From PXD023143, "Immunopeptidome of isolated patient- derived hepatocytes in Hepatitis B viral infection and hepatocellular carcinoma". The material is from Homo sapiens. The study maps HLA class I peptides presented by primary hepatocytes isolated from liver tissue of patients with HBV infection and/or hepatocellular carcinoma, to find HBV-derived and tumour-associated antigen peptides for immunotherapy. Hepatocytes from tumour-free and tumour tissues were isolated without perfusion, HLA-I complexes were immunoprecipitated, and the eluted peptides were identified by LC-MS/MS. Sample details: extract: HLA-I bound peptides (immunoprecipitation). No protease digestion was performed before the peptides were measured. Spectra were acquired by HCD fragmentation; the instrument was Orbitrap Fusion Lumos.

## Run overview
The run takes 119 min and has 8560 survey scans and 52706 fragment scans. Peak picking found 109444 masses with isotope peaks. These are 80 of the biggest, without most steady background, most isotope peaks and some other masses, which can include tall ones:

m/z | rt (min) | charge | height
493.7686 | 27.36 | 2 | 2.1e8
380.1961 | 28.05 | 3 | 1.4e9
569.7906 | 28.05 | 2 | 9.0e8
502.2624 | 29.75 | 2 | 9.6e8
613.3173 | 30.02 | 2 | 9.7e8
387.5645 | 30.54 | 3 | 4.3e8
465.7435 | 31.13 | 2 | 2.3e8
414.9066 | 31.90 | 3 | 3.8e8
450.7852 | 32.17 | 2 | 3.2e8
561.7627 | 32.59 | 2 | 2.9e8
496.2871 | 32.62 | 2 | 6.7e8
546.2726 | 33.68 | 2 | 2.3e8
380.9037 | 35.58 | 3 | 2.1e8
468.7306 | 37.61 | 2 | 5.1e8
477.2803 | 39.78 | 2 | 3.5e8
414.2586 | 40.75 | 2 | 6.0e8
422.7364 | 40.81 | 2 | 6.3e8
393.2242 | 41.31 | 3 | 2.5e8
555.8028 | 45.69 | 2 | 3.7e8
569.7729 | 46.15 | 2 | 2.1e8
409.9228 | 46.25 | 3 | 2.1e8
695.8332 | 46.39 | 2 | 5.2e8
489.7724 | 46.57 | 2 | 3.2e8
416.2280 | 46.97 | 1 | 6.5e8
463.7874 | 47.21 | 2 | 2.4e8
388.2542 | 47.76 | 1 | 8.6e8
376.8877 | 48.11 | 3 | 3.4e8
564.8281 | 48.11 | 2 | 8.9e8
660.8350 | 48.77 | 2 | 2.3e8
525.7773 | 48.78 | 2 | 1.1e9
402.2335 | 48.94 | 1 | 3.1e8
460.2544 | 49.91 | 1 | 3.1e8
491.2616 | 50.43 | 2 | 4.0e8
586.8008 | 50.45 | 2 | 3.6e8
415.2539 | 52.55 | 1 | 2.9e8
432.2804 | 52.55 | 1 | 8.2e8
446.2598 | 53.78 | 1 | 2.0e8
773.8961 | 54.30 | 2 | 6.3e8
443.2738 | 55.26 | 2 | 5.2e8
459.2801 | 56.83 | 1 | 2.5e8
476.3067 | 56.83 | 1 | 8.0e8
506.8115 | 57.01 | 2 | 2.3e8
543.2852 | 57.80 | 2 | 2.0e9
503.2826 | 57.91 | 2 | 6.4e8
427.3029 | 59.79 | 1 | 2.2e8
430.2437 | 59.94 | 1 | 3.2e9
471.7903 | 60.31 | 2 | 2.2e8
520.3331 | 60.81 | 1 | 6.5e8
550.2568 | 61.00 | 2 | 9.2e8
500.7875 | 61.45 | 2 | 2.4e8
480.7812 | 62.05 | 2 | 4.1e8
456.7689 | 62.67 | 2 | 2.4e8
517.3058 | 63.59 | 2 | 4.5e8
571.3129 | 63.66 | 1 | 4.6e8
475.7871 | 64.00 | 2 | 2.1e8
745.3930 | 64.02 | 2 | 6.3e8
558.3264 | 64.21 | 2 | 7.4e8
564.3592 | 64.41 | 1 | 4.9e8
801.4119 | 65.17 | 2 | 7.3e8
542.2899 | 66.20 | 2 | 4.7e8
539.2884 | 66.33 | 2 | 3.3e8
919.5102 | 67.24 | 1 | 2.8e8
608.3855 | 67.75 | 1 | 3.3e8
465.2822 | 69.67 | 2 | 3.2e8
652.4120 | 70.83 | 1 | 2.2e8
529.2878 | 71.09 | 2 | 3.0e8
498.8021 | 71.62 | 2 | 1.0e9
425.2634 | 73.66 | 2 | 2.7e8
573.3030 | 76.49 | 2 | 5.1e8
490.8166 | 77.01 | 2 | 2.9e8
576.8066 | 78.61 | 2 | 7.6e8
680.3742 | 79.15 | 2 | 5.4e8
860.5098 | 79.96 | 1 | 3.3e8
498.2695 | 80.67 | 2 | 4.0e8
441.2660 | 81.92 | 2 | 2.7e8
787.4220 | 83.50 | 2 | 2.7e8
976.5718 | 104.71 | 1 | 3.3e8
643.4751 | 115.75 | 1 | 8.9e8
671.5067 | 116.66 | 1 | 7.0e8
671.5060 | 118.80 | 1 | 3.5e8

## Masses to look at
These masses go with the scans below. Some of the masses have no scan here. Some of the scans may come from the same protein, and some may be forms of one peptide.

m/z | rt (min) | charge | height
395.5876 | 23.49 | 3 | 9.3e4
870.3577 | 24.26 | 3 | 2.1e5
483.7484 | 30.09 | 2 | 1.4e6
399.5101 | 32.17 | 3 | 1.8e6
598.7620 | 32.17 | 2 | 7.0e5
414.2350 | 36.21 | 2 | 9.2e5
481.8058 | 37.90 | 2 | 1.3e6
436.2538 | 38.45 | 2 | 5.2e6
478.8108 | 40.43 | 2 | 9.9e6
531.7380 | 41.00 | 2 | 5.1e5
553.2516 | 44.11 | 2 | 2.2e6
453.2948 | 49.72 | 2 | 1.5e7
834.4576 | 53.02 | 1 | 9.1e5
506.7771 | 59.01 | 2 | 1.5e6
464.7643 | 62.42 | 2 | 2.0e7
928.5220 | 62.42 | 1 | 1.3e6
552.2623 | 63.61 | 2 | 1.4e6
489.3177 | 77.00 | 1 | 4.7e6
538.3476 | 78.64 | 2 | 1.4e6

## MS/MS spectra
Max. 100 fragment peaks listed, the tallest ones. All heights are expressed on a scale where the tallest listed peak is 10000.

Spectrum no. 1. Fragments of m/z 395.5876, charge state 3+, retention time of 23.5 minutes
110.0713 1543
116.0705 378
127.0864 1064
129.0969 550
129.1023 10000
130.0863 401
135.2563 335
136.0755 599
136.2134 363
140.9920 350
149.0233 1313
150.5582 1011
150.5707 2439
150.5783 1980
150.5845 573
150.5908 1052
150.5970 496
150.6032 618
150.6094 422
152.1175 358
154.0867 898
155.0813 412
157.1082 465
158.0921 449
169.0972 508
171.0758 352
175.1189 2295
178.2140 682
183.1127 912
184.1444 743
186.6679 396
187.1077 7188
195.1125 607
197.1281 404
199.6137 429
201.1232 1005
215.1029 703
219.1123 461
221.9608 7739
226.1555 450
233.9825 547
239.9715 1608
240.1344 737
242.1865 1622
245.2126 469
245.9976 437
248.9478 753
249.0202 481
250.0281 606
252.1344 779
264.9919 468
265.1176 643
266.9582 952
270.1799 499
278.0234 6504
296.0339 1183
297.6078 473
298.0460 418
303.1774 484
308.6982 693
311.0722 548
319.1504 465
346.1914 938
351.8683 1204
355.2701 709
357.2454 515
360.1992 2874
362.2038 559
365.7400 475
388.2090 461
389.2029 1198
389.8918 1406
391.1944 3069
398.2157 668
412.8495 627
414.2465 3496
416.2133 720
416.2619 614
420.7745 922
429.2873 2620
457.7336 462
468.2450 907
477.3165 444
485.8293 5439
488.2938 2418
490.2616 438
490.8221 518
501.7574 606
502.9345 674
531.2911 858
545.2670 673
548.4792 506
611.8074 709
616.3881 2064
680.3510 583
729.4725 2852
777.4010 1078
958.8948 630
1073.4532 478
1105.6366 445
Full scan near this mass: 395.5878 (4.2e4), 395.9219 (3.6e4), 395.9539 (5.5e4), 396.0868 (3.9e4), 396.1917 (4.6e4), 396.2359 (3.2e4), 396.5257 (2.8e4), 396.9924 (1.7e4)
Peptide: DVLKLKKGQR, 99%
Ions assigned: 175.1189 is y1 +R | 303.1774 is y2 +Q | 360.1992 is y3 +G | 488.2938 is y4 +K | 616.3881 is y5 +K | 308.6982 is y5^2 | 729.4725 is y6 +L | 429.2873 is y7^2 +K | 485.8293 is y8^2 +L | 357.2454 is y9^3 +V | 215.1029 is b2 +DV | 157.1082 is y1-18 | 158.0921 is y1-17 | 420.7745 is y7-17^2 | 477.3165 is y8-17^2 | 187.1077 is a2 | 355.2701 is LKL internal

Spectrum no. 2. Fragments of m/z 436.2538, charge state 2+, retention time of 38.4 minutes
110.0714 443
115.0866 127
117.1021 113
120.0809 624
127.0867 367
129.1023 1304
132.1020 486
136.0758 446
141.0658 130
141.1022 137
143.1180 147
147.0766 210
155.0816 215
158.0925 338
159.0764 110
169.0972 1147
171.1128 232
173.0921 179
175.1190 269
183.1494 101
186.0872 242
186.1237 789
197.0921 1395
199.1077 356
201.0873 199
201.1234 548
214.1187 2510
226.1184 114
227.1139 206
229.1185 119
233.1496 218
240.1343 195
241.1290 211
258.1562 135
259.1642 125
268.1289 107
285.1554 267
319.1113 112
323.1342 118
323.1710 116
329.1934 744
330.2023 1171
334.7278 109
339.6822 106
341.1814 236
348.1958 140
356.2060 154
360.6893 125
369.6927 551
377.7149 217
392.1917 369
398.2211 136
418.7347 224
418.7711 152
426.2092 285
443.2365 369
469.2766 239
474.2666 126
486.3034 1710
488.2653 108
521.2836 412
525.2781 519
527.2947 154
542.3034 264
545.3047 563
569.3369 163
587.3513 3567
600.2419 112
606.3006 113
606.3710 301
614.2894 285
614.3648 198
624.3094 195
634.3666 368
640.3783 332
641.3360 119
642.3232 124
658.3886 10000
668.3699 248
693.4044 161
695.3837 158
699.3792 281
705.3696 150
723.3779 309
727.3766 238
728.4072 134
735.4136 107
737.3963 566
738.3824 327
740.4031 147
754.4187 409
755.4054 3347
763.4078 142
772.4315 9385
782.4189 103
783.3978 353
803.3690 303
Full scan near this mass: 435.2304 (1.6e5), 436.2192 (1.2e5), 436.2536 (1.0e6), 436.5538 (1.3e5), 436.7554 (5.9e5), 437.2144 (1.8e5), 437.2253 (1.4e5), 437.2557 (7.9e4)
Peptide: VNATRPTL, 99%
Ions assigned: 132.1020 is y1 +L | 233.1496 is y2 +T | 330.2023 is y3 +P | 486.3034 is y4 +R | 587.3513 is y5 +T | 658.3886 is y6 +A | 772.4315 is y7 +N | 214.1187 is b2 +VN | 285.1554 is b3 +A | 542.3034 is b5 +TR | 740.4031 is b7 +PT | 469.2766 is y4-17 | 569.3369 is y5-18 | 640.3783 is y6-18 | 754.4187 is y7-18 | 755.4054 is y7-17 | 377.7149 is y7-18^2 | 197.0921 is b2-17 | 268.1289 is b3-17 | 525.2781 is b5-17 | 723.3779 is b7-17 | 186.1237 is a2 | 155.0816 is AT-18 internal | 158.0925 is NA-28 internal | 171.1128 is PT-28 internal | 173.0921 is AT internal | 186.0872 is NA internal | 199.1077 is PT internal | 258.1562 is TR internal | 329.1934 is ATR internal | 443.2365 is NATR internal

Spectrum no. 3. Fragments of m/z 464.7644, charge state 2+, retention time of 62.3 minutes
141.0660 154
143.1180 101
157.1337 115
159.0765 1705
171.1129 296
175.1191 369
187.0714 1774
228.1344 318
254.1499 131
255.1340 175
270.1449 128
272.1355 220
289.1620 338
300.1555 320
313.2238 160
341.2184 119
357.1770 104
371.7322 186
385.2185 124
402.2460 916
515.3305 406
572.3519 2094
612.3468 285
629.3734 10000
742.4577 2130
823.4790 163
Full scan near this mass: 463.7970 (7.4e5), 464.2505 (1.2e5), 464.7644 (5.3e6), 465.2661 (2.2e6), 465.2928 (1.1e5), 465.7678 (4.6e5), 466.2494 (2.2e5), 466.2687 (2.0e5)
Peptide: DALGGLLNR, 99%
Ions assigned: 175.1191 is y1 +R | 289.1620 is y2 +N | 402.2460 is y3 +L | 515.3305 is y4 +L | 572.3519 is y5 +G | 629.3734 is y6 +G | 742.4577 is y7 +L | 371.7322 is y7^2 | 187.0714 is b2 +DA | 300.1555 is b3 +L | 357.1770 is b4 +G | 272.1355 is y2-17 | 385.2185 is y3-17 | 612.3468 is y6-17 | 159.0765 is a2 | 143.1180 is LG-28 internal | 171.1129 is LG internal | 228.1344 is LN internal | 341.2184 is LLN internal

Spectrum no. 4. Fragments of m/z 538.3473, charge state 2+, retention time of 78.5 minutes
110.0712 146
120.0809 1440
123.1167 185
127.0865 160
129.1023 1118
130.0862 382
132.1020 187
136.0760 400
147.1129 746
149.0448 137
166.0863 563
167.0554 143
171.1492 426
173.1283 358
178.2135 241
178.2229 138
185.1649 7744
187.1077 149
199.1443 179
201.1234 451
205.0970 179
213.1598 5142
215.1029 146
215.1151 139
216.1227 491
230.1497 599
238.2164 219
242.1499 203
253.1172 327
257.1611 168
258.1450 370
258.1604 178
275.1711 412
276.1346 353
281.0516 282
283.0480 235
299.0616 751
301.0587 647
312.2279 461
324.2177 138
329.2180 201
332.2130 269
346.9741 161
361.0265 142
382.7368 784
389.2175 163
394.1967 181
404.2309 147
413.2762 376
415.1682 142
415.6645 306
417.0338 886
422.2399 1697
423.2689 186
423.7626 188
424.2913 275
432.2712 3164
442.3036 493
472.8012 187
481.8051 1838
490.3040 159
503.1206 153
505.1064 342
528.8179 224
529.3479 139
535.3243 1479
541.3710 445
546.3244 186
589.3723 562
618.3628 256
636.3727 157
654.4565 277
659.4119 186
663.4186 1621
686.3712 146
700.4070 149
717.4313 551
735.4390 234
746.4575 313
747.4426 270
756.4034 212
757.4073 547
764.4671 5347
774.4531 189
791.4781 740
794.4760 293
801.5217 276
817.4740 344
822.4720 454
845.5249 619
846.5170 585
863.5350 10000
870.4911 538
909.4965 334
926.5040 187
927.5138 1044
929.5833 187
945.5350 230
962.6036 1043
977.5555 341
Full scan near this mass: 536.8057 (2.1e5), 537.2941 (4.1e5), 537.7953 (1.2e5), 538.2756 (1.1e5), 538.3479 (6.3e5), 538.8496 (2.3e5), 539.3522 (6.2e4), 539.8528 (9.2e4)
Peptide: LVVTKIFQK, 99%
Ions assigned: 147.1129 is y1 +K | 275.1711 is y2 +Q | 422.2399 is y3 +F | 535.3243 is y4 +I | 663.4186 is y5 +K | 332.2130 is y5^2 | 764.4671 is y6 +T | 382.7368 is y6^2 | 863.5350 is y7 +V | 432.2712 is y7^2 | 962.6036 is y8 +V | 481.8051 is y8^2 | 213.1598 is b2 +LV | 312.2279 is b3 +V | 413.2762 is b4 +T | 541.3710 is b5 +K | 654.4565 is b6 +I | 801.5217 is b7 +F | 929.5833 is b8 +Q | 129.1023 is y1-18 | 130.0862 is y1-17 | 257.1611 is y2-18 | 258.1450 is y2-17 | 404.2309 is y3-18 | 746.4575 is y6-18 | 747.4426 is y6-17 | 845.5249 is y7-18 | 423.2689 is y7-18^2 | 423.7626 is y7-17^2 | 472.8012 is y8-18^2 | 185.1649 is a2 | 171.1492 is VV-28 internal | 173.1283 is VT-28 internal | 199.1443 is VV internal | 201.1234 is VT internal | 230.1497 is TK internal | 276.1346 is FQ internal | 329.2180 is VTK internal | 389.2175 is IFQ internal | 442.3036 is VTKI internal | 490.3040 is TKIF internal | 120.0809 is imm. F

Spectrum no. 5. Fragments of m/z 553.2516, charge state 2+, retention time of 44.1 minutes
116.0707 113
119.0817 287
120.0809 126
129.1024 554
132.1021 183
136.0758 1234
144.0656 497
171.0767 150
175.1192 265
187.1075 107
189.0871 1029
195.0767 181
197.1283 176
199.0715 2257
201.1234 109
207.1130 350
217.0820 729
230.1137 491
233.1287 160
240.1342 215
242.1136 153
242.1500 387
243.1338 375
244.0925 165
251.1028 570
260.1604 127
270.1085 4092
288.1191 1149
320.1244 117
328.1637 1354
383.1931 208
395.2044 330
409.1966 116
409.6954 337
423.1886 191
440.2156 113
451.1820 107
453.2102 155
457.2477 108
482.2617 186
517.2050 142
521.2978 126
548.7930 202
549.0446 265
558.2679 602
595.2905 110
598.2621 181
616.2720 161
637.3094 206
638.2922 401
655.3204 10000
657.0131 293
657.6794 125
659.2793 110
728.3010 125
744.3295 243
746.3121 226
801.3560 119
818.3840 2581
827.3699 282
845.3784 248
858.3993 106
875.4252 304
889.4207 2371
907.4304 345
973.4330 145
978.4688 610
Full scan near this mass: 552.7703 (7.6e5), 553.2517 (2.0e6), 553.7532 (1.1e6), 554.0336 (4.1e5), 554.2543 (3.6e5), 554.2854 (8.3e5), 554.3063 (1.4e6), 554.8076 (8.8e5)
Peptide: DTAYPYGYR, 99%
Ions assigned: 175.1192 is y1 +R | 395.2044 is y3 +GY | 558.2679 is y4 +Y | 655.3204 is y5 +P | 328.1637 is y5^2 | 818.3840 is y6 +Y | 409.6954 is y6^2 | 889.4207 is y7 +A | 217.0820 is b2 +DT | 288.1191 is b3 +A | 451.1820 is b4 +Y | 638.2922 is y5-17 | 801.3560 is y6-17 | 973.4330 is y8-17 | 199.0715 is b2-18 | 270.1085 is b3-18 | 189.0871 is a2 | 423.1886 is a4 | 136.0758 is imm. Y

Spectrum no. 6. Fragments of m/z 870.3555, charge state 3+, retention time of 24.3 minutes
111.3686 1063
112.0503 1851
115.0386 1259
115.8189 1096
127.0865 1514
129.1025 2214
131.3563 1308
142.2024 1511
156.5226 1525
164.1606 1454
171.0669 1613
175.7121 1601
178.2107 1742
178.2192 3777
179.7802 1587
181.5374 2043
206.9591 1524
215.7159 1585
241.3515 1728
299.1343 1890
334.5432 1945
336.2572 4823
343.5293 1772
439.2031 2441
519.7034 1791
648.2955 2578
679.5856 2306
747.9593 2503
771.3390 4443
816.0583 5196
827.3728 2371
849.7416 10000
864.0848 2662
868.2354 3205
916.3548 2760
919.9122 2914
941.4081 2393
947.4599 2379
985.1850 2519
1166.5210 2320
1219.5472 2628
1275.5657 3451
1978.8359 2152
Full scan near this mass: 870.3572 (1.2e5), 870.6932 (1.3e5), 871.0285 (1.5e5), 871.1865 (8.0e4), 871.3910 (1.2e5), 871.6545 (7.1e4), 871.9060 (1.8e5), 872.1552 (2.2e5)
Peptide: unassigned

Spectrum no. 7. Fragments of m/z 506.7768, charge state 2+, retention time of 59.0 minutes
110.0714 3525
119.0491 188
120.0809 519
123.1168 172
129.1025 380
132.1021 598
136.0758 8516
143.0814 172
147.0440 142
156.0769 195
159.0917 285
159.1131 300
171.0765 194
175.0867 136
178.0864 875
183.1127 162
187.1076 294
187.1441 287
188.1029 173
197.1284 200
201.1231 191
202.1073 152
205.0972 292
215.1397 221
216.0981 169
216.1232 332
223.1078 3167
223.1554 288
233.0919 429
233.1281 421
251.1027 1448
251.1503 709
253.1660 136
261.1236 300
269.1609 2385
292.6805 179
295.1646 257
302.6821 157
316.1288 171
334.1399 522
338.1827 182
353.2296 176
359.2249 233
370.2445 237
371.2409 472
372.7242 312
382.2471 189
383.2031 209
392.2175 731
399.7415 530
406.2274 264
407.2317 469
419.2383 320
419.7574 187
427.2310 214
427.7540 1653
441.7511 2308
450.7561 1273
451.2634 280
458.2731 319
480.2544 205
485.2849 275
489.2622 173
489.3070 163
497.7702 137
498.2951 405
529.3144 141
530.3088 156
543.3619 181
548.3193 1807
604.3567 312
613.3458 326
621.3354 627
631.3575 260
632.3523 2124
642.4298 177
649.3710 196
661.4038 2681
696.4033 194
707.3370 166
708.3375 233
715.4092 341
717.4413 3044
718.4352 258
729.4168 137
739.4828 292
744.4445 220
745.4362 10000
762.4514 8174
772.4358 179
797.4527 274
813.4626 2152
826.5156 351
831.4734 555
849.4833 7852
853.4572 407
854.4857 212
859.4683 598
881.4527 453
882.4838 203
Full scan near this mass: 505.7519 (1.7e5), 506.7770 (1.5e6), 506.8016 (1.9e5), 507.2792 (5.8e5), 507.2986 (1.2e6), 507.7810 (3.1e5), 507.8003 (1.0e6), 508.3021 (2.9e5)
Peptide: YSTIRPYL, 99%
Ions assigned: 132.1021 is y1 +L | 295.1646 is y2 +Y | 392.2175 is y3 +P | 548.3193 is y4 +R | 661.4038 is y5 +I | 762.4514 is y6 +T | 849.4833 is y7 +S | 251.1027 is b2 +YS | 621.3354 is b5 +TIR | 881.4527 is b7 +PY | 530.3088 is y4-18 | 744.4445 is y6-18 | 372.7242 is y6-18^2 | 831.4734 is y7-18 | 233.0919 is b2-18 | 334.1399 is b3-18 | 223.1078 is a2 | 853.4572 is a7 | 497.7702 is precursor-18^2 | 187.1441 is TI-28 internal | 197.1284 is TI-18 internal | 215.1397 is TI internal | 233.1281 is PY-28 internal | 261.1236 is PY internal | 353.2296 is TIR-18 internal | 371.2409 is TIR internal | 458.2731 is STIR internal | 136.0758 is imm. Y
Probable second peptide in the scan: AARSVFLHL [z=2] - 143.0814 is b2 | 269.1609 is y2 | 382.2471 is y3 | 485.2849 is b5 | 529.3144 is y4 | 632.3523 is b6 | 715.4092 is y6 | 745.4362 is b7

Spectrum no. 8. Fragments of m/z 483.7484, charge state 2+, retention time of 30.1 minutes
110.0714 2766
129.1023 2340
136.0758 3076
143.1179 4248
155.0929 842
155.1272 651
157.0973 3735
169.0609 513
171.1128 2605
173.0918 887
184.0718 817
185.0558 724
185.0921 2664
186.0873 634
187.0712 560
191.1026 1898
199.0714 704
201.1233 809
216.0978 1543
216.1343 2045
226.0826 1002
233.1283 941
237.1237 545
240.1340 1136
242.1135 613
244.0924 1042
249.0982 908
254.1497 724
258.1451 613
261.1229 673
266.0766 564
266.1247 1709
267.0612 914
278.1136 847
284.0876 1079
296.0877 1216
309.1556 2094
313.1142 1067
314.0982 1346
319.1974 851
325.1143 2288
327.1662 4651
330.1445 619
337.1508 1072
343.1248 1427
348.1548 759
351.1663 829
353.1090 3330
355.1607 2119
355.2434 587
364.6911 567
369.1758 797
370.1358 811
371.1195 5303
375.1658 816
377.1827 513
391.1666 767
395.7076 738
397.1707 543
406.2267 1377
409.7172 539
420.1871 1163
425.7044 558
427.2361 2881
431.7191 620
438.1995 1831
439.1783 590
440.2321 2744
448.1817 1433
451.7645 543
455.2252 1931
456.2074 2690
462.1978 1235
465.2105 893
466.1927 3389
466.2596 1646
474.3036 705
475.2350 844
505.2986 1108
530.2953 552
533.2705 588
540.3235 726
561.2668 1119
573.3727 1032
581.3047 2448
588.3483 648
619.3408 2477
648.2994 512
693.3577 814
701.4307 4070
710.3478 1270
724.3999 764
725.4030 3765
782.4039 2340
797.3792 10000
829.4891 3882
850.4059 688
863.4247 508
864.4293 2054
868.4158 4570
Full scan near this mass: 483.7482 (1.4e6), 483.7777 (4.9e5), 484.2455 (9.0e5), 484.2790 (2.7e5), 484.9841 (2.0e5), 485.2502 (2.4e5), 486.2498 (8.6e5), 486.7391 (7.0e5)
Peptide: SPYNVSKTA, 99%
Ions assigned: 191.1026 is y2 +TA | 319.1974 is y3 +K | 406.2267 is y4 +S | 505.2986 is y5 +V | 619.3408 is y6 +N | 782.4039 is y7 +Y | 440.2321 is y8^2 +P | 185.0921 is b2 +SP | 348.1548 is b3 +Y | 462.1978 is b4 +N | 561.2668 is b5 +V | 648.2994 is b6 +S | 173.0918 is y2-18 | 431.7191 is y8-17^2 | 330.1445 is b3-18 | 157.0973 is a2 | 533.2705 is a5 | 475.2350 is precursor-17^2 | 136.0758 is imm. Y
Probable second peptide in the scan: HQQVVSRI [z=2] - 266.1247 is b2 | 474.3036 is y4 | 573.3727 is y5 | 701.4307 is y6 | 829.4891 is y7

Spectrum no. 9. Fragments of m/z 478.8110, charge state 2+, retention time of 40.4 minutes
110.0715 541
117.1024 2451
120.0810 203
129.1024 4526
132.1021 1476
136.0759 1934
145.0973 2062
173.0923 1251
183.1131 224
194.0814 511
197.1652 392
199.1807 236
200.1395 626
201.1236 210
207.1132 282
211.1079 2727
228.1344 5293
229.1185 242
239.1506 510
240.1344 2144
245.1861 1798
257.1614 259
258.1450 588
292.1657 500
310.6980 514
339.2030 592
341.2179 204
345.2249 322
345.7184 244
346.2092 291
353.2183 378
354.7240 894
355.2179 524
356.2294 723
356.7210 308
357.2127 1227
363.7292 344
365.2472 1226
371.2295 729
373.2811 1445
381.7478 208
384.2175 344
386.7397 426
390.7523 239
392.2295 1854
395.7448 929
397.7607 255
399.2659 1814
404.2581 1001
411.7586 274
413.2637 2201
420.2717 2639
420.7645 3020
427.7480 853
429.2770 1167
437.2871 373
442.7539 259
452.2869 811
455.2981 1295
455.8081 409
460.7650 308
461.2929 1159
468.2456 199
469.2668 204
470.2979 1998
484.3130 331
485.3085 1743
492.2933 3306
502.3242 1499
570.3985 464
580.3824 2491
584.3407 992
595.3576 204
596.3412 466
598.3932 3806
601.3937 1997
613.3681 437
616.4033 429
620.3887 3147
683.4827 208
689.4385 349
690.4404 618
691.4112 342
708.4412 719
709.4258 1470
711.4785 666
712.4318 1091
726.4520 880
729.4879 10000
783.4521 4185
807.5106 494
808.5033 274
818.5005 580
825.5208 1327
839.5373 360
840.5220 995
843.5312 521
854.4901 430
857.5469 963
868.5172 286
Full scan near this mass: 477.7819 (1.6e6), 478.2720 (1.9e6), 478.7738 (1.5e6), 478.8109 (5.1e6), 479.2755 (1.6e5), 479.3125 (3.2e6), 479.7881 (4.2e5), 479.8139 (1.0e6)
Peptide: VQKVEKLI, 99%
Ions assigned: 132.1021 is y1 +I | 245.1861 is y2 +L | 373.2811 is y3 +K | 502.3242 is y4 +E | 601.3937 is y5 +V | 729.4879 is y6 +K | 365.2472 is y6^2 | 857.5469 is y7 +Q | 429.2770 is y7^2 | 228.1344 is b2 +VQ | 356.2294 is b3 +K | 455.2981 is b4 +V | 584.3407 is b5 +E | 712.4318 is b6 +K | 356.7210 is b6^2 | 825.5208 is b7 +L | 413.2637 is b7^2 | 484.3130 is y4-18 | 711.4785 is y6-18 | 839.5373 is y7-18 | 840.5220 is y7-17 | 420.2717 is y7-18^2 | 420.7645 is y7-17^2 | 211.1079 is b2-17 | 339.2030 is b3-17 | 437.2871 is b4-18 | 807.5106 is b7-18 | 404.2581 is b7-18^2 | 200.1395 is a2 | 470.2979 is precursor-17^2 | 201.1236 is VE-28 internal | 229.1185 is VE internal | 240.1344 is EK-18 internal | 257.1614 is QK internal | 258.1450 is EK internal | 353.2183 is EKL-18 internal | 357.2127 is KVE internal | 371.2295 is EKL internal | 485.3085 is KVEK internal

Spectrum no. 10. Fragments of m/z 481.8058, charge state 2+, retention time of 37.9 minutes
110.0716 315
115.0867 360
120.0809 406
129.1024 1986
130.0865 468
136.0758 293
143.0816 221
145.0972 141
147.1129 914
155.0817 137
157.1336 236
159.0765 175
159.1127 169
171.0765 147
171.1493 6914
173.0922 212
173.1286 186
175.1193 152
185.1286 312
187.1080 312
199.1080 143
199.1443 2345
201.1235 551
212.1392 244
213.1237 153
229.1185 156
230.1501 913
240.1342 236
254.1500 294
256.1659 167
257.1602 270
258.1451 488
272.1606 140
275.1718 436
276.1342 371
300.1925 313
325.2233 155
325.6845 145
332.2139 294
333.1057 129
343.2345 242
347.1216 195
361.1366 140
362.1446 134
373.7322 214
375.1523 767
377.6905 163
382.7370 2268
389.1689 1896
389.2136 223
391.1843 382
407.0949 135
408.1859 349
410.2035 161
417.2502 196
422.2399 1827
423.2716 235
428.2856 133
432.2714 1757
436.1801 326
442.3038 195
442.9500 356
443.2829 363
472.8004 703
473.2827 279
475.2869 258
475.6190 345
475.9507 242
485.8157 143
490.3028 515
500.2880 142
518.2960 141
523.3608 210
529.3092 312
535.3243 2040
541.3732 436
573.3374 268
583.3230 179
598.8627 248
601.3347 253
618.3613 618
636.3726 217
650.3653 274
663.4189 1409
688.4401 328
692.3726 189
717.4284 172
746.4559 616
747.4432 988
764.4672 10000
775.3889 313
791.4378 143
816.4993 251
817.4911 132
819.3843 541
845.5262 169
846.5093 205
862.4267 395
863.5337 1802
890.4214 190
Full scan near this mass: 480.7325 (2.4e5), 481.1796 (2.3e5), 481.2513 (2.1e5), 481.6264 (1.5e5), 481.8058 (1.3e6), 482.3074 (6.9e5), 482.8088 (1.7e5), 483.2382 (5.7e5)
Compared with scan 4, the neutral mass is about 113.08 Da lighter. The peaks in common include scan 4's y3, y4, y5, y5^2, y6, y6^2, y7 and y7^2. Shifted by that mass: scan 4's b3 to 199.1443 (b2 here), b4 to 300.1925 (b3 here), b5 to 428.2856 (b4 here), b6 to 541.3732 (b5 here), b7 to 688.4401 (b6 here).
Peptide: VVTKIFQK, 99%
Ions assigned: 147.1129 is y1 +K | 275.1718 is y2 +Q | 422.2399 is y3 +F | 535.3243 is y4 +I | 663.4189 is y5 +K | 332.2139 is y5^2 | 764.4672 is y6 +T | 382.7370 is y6^2 | 863.5337 is y7 +V | 432.2714 is y7^2 | 199.1443 is b2 +VV | 300.1925 is b3 +T | 428.2856 is b4 +K | 541.3732 is b5 +I | 688.4401 is b6 +F | 816.4993 is b7 +Q | 129.1024 is y1-18 | 130.0865 is y1-17 | 257.1602 is y2-18 | 258.1451 is y2-17 | 518.2960 is y4-17 | 746.4559 is y6-18 | 747.4432 is y6-17 | 373.7322 is y6-18^2 | 845.5262 is y7-18 | 846.5093 is y7-17 | 523.3608 is b5-18 | 171.1493 is a2 | 472.8004 is precursor-18^2 | 173.1286 is VT-28 internal | 201.1235 is VT internal | 212.1392 is TK-18 internal | 230.1501 is TK internal | 276.1342 is FQ internal | 325.2233 is TKI-18 internal | 343.2345 is TKI internal | 442.3038 is VTKI internal | 490.3028 is TKIF internal | 120.0809 is imm. F

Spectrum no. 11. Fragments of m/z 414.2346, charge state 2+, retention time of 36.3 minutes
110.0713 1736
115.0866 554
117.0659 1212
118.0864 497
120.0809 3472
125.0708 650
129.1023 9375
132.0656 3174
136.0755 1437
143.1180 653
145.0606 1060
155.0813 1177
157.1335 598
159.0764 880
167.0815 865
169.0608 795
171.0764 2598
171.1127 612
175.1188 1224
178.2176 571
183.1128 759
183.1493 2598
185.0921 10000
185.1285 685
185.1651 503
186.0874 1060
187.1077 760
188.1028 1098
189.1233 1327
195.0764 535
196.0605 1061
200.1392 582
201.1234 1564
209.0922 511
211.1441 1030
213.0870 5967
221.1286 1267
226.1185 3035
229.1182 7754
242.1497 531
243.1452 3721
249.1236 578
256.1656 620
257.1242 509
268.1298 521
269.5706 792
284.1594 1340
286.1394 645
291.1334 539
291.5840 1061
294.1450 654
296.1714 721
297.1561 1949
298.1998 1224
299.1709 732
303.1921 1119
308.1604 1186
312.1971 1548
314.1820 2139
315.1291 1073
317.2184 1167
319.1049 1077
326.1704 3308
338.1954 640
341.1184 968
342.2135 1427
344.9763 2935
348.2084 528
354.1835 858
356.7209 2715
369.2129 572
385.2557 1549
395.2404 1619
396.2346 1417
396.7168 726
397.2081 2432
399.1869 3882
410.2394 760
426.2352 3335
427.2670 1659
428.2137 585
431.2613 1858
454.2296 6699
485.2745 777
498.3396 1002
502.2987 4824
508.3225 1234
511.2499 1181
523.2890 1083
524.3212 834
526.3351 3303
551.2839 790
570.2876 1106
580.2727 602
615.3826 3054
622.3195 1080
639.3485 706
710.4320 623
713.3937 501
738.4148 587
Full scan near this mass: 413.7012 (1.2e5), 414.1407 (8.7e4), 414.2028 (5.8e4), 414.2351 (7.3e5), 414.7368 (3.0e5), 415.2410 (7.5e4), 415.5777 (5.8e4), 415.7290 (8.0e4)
Peptide: DPLANKVA, 99%
Ions assigned: 189.1233 is y2 +VA | 317.2184 is y3 +K | 431.2613 is y4 +N | 502.2987 is y5 +A | 615.3826 is y6 +L | 356.7209 is y7^2 +P | 213.0870 is b2 +DP | 326.1704 is b3 +L | 397.2081 is b4 +A | 511.2499 is b5 +N | 639.3485 is b6 +K | 738.4148 is b7 +V | 171.1127 is y2-18 | 485.2745 is y5-17 | 348.2084 is y7-17^2 | 195.0764 is b2-18 | 308.1604 is b3-18 | 622.3195 is b6-17 | 185.0921 is a2 | 369.2129 is a4 | 299.1709 is LAN internal | 314.1820 is ANK internal | 342.2135 is NKV internal | 427.2670 is LANK internal | 524.3212 is PLANK internal

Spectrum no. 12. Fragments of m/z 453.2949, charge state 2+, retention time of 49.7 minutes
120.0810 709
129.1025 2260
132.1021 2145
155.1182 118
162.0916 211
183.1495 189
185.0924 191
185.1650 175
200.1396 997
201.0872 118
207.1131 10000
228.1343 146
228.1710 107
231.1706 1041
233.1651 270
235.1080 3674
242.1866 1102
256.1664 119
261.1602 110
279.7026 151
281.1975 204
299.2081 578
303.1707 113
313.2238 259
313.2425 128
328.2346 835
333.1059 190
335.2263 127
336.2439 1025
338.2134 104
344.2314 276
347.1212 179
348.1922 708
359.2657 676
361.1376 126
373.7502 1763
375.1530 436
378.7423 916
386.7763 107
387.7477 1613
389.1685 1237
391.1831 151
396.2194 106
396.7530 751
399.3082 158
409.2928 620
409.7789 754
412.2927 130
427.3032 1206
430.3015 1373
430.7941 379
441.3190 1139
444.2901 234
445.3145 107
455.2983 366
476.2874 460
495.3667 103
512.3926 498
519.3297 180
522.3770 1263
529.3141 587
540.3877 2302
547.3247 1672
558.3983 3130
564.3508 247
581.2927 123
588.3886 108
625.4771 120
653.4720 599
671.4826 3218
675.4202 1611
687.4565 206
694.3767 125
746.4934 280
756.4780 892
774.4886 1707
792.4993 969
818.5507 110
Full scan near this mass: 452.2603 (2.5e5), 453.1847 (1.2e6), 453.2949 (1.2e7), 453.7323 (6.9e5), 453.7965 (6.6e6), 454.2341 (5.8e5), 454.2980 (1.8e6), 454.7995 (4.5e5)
Peptide: SFLKAKVI, 99%
Ions assigned: 132.1021 is y1 +I | 231.1706 is y2 +V | 359.2657 is y3 +K | 430.3015 is y4 +A | 558.3983 is y5 +K | 279.7026 is y5^2 | 671.4826 is y6 +L | 336.2439 is y6^2 | 818.5507 is y7 +F | 409.7789 is y7^2 | 235.1080 is b2 +SF | 348.1922 is b3 +L | 476.2874 is b4 +K | 547.3247 is b5 +A | 675.4202 is b6 +K | 338.2134 is b6^2 | 774.4886 is b7 +V | 387.7477 is b7^2 | 412.2927 is y4-18 | 529.3141 is b5-18 | 756.4780 is b7-18 | 378.7423 is b7-18^2 | 207.1131 is a2 | 519.3297 is a5 | 746.4934 is a7 | 444.2901 is precursor-18^2 | 200.1396 is KA internal | 228.1710 is KV internal | 233.1651 is FL-28 internal | 242.1866 is LK internal | 261.1602 is FL internal | 299.2081 is AKV internal | 313.2238 is LKA internal | 328.2346 is KAK internal | 427.3032 is KAKV internal | 441.3190 is LKAK internal | 120.0810 is imm. F

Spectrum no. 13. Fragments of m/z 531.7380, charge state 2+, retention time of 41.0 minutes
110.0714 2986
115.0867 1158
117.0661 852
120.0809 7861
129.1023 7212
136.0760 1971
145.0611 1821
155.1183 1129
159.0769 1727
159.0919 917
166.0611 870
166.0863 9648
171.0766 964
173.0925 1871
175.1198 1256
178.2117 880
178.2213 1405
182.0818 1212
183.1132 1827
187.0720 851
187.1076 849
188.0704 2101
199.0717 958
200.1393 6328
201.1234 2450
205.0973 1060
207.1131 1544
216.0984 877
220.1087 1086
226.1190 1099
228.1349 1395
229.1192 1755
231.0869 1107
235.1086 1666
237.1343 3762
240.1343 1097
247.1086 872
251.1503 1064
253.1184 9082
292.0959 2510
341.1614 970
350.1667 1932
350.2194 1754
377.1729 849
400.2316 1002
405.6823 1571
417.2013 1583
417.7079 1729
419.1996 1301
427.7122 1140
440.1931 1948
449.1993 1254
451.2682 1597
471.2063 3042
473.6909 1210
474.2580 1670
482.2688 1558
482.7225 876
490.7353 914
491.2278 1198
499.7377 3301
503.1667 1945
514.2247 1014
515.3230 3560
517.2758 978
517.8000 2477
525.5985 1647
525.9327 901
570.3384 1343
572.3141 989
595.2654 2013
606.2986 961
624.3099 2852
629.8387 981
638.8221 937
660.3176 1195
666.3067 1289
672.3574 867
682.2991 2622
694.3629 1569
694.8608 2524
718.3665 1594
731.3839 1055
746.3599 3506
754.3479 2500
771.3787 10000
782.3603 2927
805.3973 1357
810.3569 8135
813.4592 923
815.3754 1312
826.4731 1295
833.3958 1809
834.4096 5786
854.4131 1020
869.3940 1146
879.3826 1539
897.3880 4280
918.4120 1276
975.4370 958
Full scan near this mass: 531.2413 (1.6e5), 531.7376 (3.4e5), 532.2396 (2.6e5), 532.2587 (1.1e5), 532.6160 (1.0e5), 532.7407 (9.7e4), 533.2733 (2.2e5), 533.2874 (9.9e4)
Peptide: SGM(ox)FRSQSF, 99%
Ions assigned: 166.0863 is y1 +F | 253.1184 is y2 +S | 624.3099 is y5 +RSQ | 771.3787 is y6 +F | 918.4120 is y7 +M(ox) | 975.4370 is y8 +G | 145.0611 is b2 +SG | 292.0959 is b3 +M(ox) | 595.2654 is b5 +FR | 682.2991 is b6 +S | 810.3569 is b7 +Q | 405.6823 is b7^2 | 897.3880 is b8 +S | 449.1993 is b8^2 | 235.1086 is y2-18 | 606.2986 is y5-18 | 754.3479 is y6-17 | 854.4131 is y7-64 | 746.3599 is b7-64 | 833.3958 is b8-64 | 879.3826 is b8-18 | 440.1931 is b8-18^2 | 117.0661 is a2 | 782.3603 is a7 | 869.3940 is a8 | 499.7377 is precursor-64^2 | 120.0809 is imm. F

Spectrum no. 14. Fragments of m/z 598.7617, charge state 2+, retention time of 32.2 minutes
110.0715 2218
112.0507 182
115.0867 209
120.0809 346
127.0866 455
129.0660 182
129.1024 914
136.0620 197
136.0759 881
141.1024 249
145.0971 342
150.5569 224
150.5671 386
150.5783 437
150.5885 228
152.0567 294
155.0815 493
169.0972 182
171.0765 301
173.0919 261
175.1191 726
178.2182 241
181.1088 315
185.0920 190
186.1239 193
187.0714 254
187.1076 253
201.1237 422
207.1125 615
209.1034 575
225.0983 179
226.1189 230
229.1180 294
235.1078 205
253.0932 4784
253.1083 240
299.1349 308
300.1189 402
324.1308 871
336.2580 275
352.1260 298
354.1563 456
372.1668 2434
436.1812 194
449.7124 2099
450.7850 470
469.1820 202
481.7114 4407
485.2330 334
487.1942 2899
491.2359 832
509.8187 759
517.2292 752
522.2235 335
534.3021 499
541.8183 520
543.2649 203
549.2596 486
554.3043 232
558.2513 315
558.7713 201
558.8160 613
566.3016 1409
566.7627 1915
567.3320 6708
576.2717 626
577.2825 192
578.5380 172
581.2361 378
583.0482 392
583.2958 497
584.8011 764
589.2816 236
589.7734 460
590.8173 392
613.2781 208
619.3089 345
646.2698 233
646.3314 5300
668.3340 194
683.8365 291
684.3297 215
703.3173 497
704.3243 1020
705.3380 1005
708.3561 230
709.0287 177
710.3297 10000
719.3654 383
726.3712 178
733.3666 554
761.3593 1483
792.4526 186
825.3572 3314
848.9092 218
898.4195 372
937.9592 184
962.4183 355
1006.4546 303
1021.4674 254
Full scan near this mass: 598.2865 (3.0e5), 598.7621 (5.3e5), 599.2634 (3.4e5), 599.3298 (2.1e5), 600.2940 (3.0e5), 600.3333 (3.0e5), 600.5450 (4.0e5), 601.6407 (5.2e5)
Peptide: YAHDPSGM(ox)FR, 99%
Ions assigned: 175.1191 is y1 +R | 613.2781 is y5 | 710.3297 is y6 +P | 825.3572 is y7 +D | 962.4183 is y8 +H | 481.7114 is y8^2 | 517.2292 is y9^2 +A | 235.1078 is b2 +YA | 372.1668 is b3 +H | 487.1942 is b4 +D | 646.3314 is y6-64 | 761.3593 is y7-64 | 898.4195 is y8-64 | 449.7124 is y8-64^2 | 485.2330 is y9-64^2 | 354.1563 is b3-18 | 469.1820 is b4-18 | 207.1125 is a2 | 566.7627 is precursor-64^2 | 300.1189 is DPS internal | 324.1308 is AHD internal | 110.0715 is imm. H | 120.0809 is imm. F | 136.0759 is imm. Y

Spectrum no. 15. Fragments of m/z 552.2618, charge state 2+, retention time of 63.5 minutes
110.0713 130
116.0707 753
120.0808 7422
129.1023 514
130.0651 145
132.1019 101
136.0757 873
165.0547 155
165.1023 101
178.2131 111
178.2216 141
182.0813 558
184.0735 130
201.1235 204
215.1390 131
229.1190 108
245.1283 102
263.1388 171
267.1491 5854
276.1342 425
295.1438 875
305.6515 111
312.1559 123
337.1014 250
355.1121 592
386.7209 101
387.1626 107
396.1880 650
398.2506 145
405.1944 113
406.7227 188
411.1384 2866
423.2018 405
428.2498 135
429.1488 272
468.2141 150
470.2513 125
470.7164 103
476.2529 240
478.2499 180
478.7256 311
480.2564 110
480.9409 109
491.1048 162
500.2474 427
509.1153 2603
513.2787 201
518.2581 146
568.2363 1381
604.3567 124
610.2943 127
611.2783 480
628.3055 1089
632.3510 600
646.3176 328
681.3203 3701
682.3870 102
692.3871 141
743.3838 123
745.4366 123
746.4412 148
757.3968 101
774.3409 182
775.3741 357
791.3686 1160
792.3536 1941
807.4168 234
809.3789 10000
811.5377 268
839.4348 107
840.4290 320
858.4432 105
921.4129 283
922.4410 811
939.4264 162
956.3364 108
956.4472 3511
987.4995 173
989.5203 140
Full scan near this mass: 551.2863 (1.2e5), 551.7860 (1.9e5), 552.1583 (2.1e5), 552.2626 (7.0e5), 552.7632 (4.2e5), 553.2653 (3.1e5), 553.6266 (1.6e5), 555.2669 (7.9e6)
Peptide: FFQIRDDY, 99%
Ions assigned: 182.0813 is y1 +Y | 568.2363 is y4 +RDD | 681.3203 is y5 +I | 809.3789 is y6 +Q | 405.1944 is y6^2 | 956.4472 is y7 +F | 478.7256 is y7^2 | 295.1438 is b2 +FF | 423.2018 is b3 +Q | 692.3871 is b5 +IR | 807.4168 is b6 +D | 922.4410 is b7 +D | 791.3686 is y6-18 | 792.3536 is y6-17 | 396.1880 is y6-18^2 | 939.4264 is y7-17 | 267.1491 is a2 | 276.1342 is FQ internal | 387.1626 is RDD internal | 398.2506 is QIR internal | 500.2474 is IRDD internal | 513.2787 is QIRD internal | 120.0808 is imm. F | 136.0757 is imm. Y

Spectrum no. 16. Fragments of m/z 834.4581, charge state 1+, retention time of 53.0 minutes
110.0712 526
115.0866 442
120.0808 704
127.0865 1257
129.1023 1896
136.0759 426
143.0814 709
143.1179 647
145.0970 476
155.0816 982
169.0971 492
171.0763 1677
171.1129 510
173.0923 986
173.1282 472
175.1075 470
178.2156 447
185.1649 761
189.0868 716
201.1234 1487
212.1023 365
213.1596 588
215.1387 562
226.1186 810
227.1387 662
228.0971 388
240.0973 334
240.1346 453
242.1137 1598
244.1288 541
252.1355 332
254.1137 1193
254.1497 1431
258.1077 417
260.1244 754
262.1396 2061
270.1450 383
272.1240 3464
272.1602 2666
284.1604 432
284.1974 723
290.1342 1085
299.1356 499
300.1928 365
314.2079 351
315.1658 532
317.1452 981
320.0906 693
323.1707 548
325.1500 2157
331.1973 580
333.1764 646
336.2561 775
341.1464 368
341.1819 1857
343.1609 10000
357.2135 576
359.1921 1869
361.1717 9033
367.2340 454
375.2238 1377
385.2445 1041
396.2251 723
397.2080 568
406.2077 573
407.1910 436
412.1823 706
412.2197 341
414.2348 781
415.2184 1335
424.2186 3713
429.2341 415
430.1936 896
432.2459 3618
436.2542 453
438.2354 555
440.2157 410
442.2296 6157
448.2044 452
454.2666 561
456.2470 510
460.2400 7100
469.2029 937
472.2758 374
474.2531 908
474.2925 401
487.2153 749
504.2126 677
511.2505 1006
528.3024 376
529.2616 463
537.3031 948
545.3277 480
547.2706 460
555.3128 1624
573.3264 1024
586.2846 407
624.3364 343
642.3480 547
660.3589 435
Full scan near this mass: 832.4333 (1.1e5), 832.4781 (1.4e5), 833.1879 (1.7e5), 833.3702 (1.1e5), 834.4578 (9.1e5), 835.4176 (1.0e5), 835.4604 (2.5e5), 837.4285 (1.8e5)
Peptide: TSTAVISGV, 99%
Ions assigned: 175.1075 is y2 +GV | 262.1396 is y3 +S | 375.2238 is y4 +I | 474.2925 is y5 +V | 545.3277 is y6 +A | 189.0868 is b2 +TS | 290.1342 is b3 +T | 361.1717 is b4 +A | 460.2400 is b5 +V | 573.3264 is b6 +I | 660.3589 is b7 +S | 244.1288 is y3-18 | 357.2135 is y4-18 | 343.1609 is b4-18 | 442.2296 is b5-18 | 555.3128 is b6-18 | 642.3480 is b7-18 | 333.1764 is a4 | 432.2459 is a5 | 242.1137 is STA-18 internal | 254.1497 is TAV-18 internal | 260.1244 is STA internal | 272.1602 is TAV internal | 284.1974 is AVI internal | 300.1928 is VIS internal | 359.1921 is STAV internal | 385.2445 is TAVI internal

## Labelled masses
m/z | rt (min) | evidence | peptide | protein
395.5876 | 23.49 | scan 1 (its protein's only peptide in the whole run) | DVLKLKKGQR | UGGT1 (rests on one peptide)
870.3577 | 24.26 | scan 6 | unknown | -
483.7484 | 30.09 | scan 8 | SPYNVSKTA | DHRS4 (or a close relative)
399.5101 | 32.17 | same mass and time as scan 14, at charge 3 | YAHDPSGM(ox)FR | TNS1
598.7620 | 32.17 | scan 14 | YAHDPSGM(ox)FR | TNS1
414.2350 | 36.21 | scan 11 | DPLANKVA | DHRS4
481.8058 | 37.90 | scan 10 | VVTKIFQK | IQSEC1 (or a close relative)
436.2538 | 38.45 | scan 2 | VNATRPTL | TNS1
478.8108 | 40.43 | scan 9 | VQKVEKLI | IQSEC1
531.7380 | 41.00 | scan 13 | SGM(ox)FRSQSF | TNS1
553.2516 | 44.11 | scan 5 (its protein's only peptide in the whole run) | DTAYPYGYR | HOXA4 (rests on one peptide)
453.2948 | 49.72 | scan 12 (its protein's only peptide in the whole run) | SFLKAKVI | RBM42 (rests on one peptide)
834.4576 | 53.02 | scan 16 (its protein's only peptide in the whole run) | TSTAVISGV | APOL6 (rests on one peptide)
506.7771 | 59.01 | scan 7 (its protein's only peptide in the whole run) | YSTIRPYL | RRP12 (rests on one peptide)
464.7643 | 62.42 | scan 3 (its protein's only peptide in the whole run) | DALGGLLNR | MARS2 (rests on one peptide)
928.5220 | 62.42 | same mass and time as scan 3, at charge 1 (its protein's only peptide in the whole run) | DALGGLLNR | MARS2 (rests on one peptide)
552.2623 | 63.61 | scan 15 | FFQIRDDY | GGPS1
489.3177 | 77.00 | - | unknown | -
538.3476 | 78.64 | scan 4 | LVVTKIFQK | IQSEC1 (or a close relative)

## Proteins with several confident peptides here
- Scans 2, 13 and 14: 3 peptides of Tensin-1 (TNS1, Q9HBL0). These scans cover residues 507-514 and 734-747 of its 1839 residues.
- Scans 4, 9 and 10: 3 peptides of IQ motif and SEC7 domain-containing protein 1 (IQSEC1, Q6DN90). These scans cover residues 722-729 and 785-793 of its 963 residues. 2 of the peptides could also come from a close relative.
- Scans 8 and 11: 2 peptides of Dehydrogenase/reductase SDR family member 4 (DHRS4, Q9BTZ2). These scans cover residues 28-35 and 180-188 of its 278 residues. 1 of the peptides could also come from a close relative.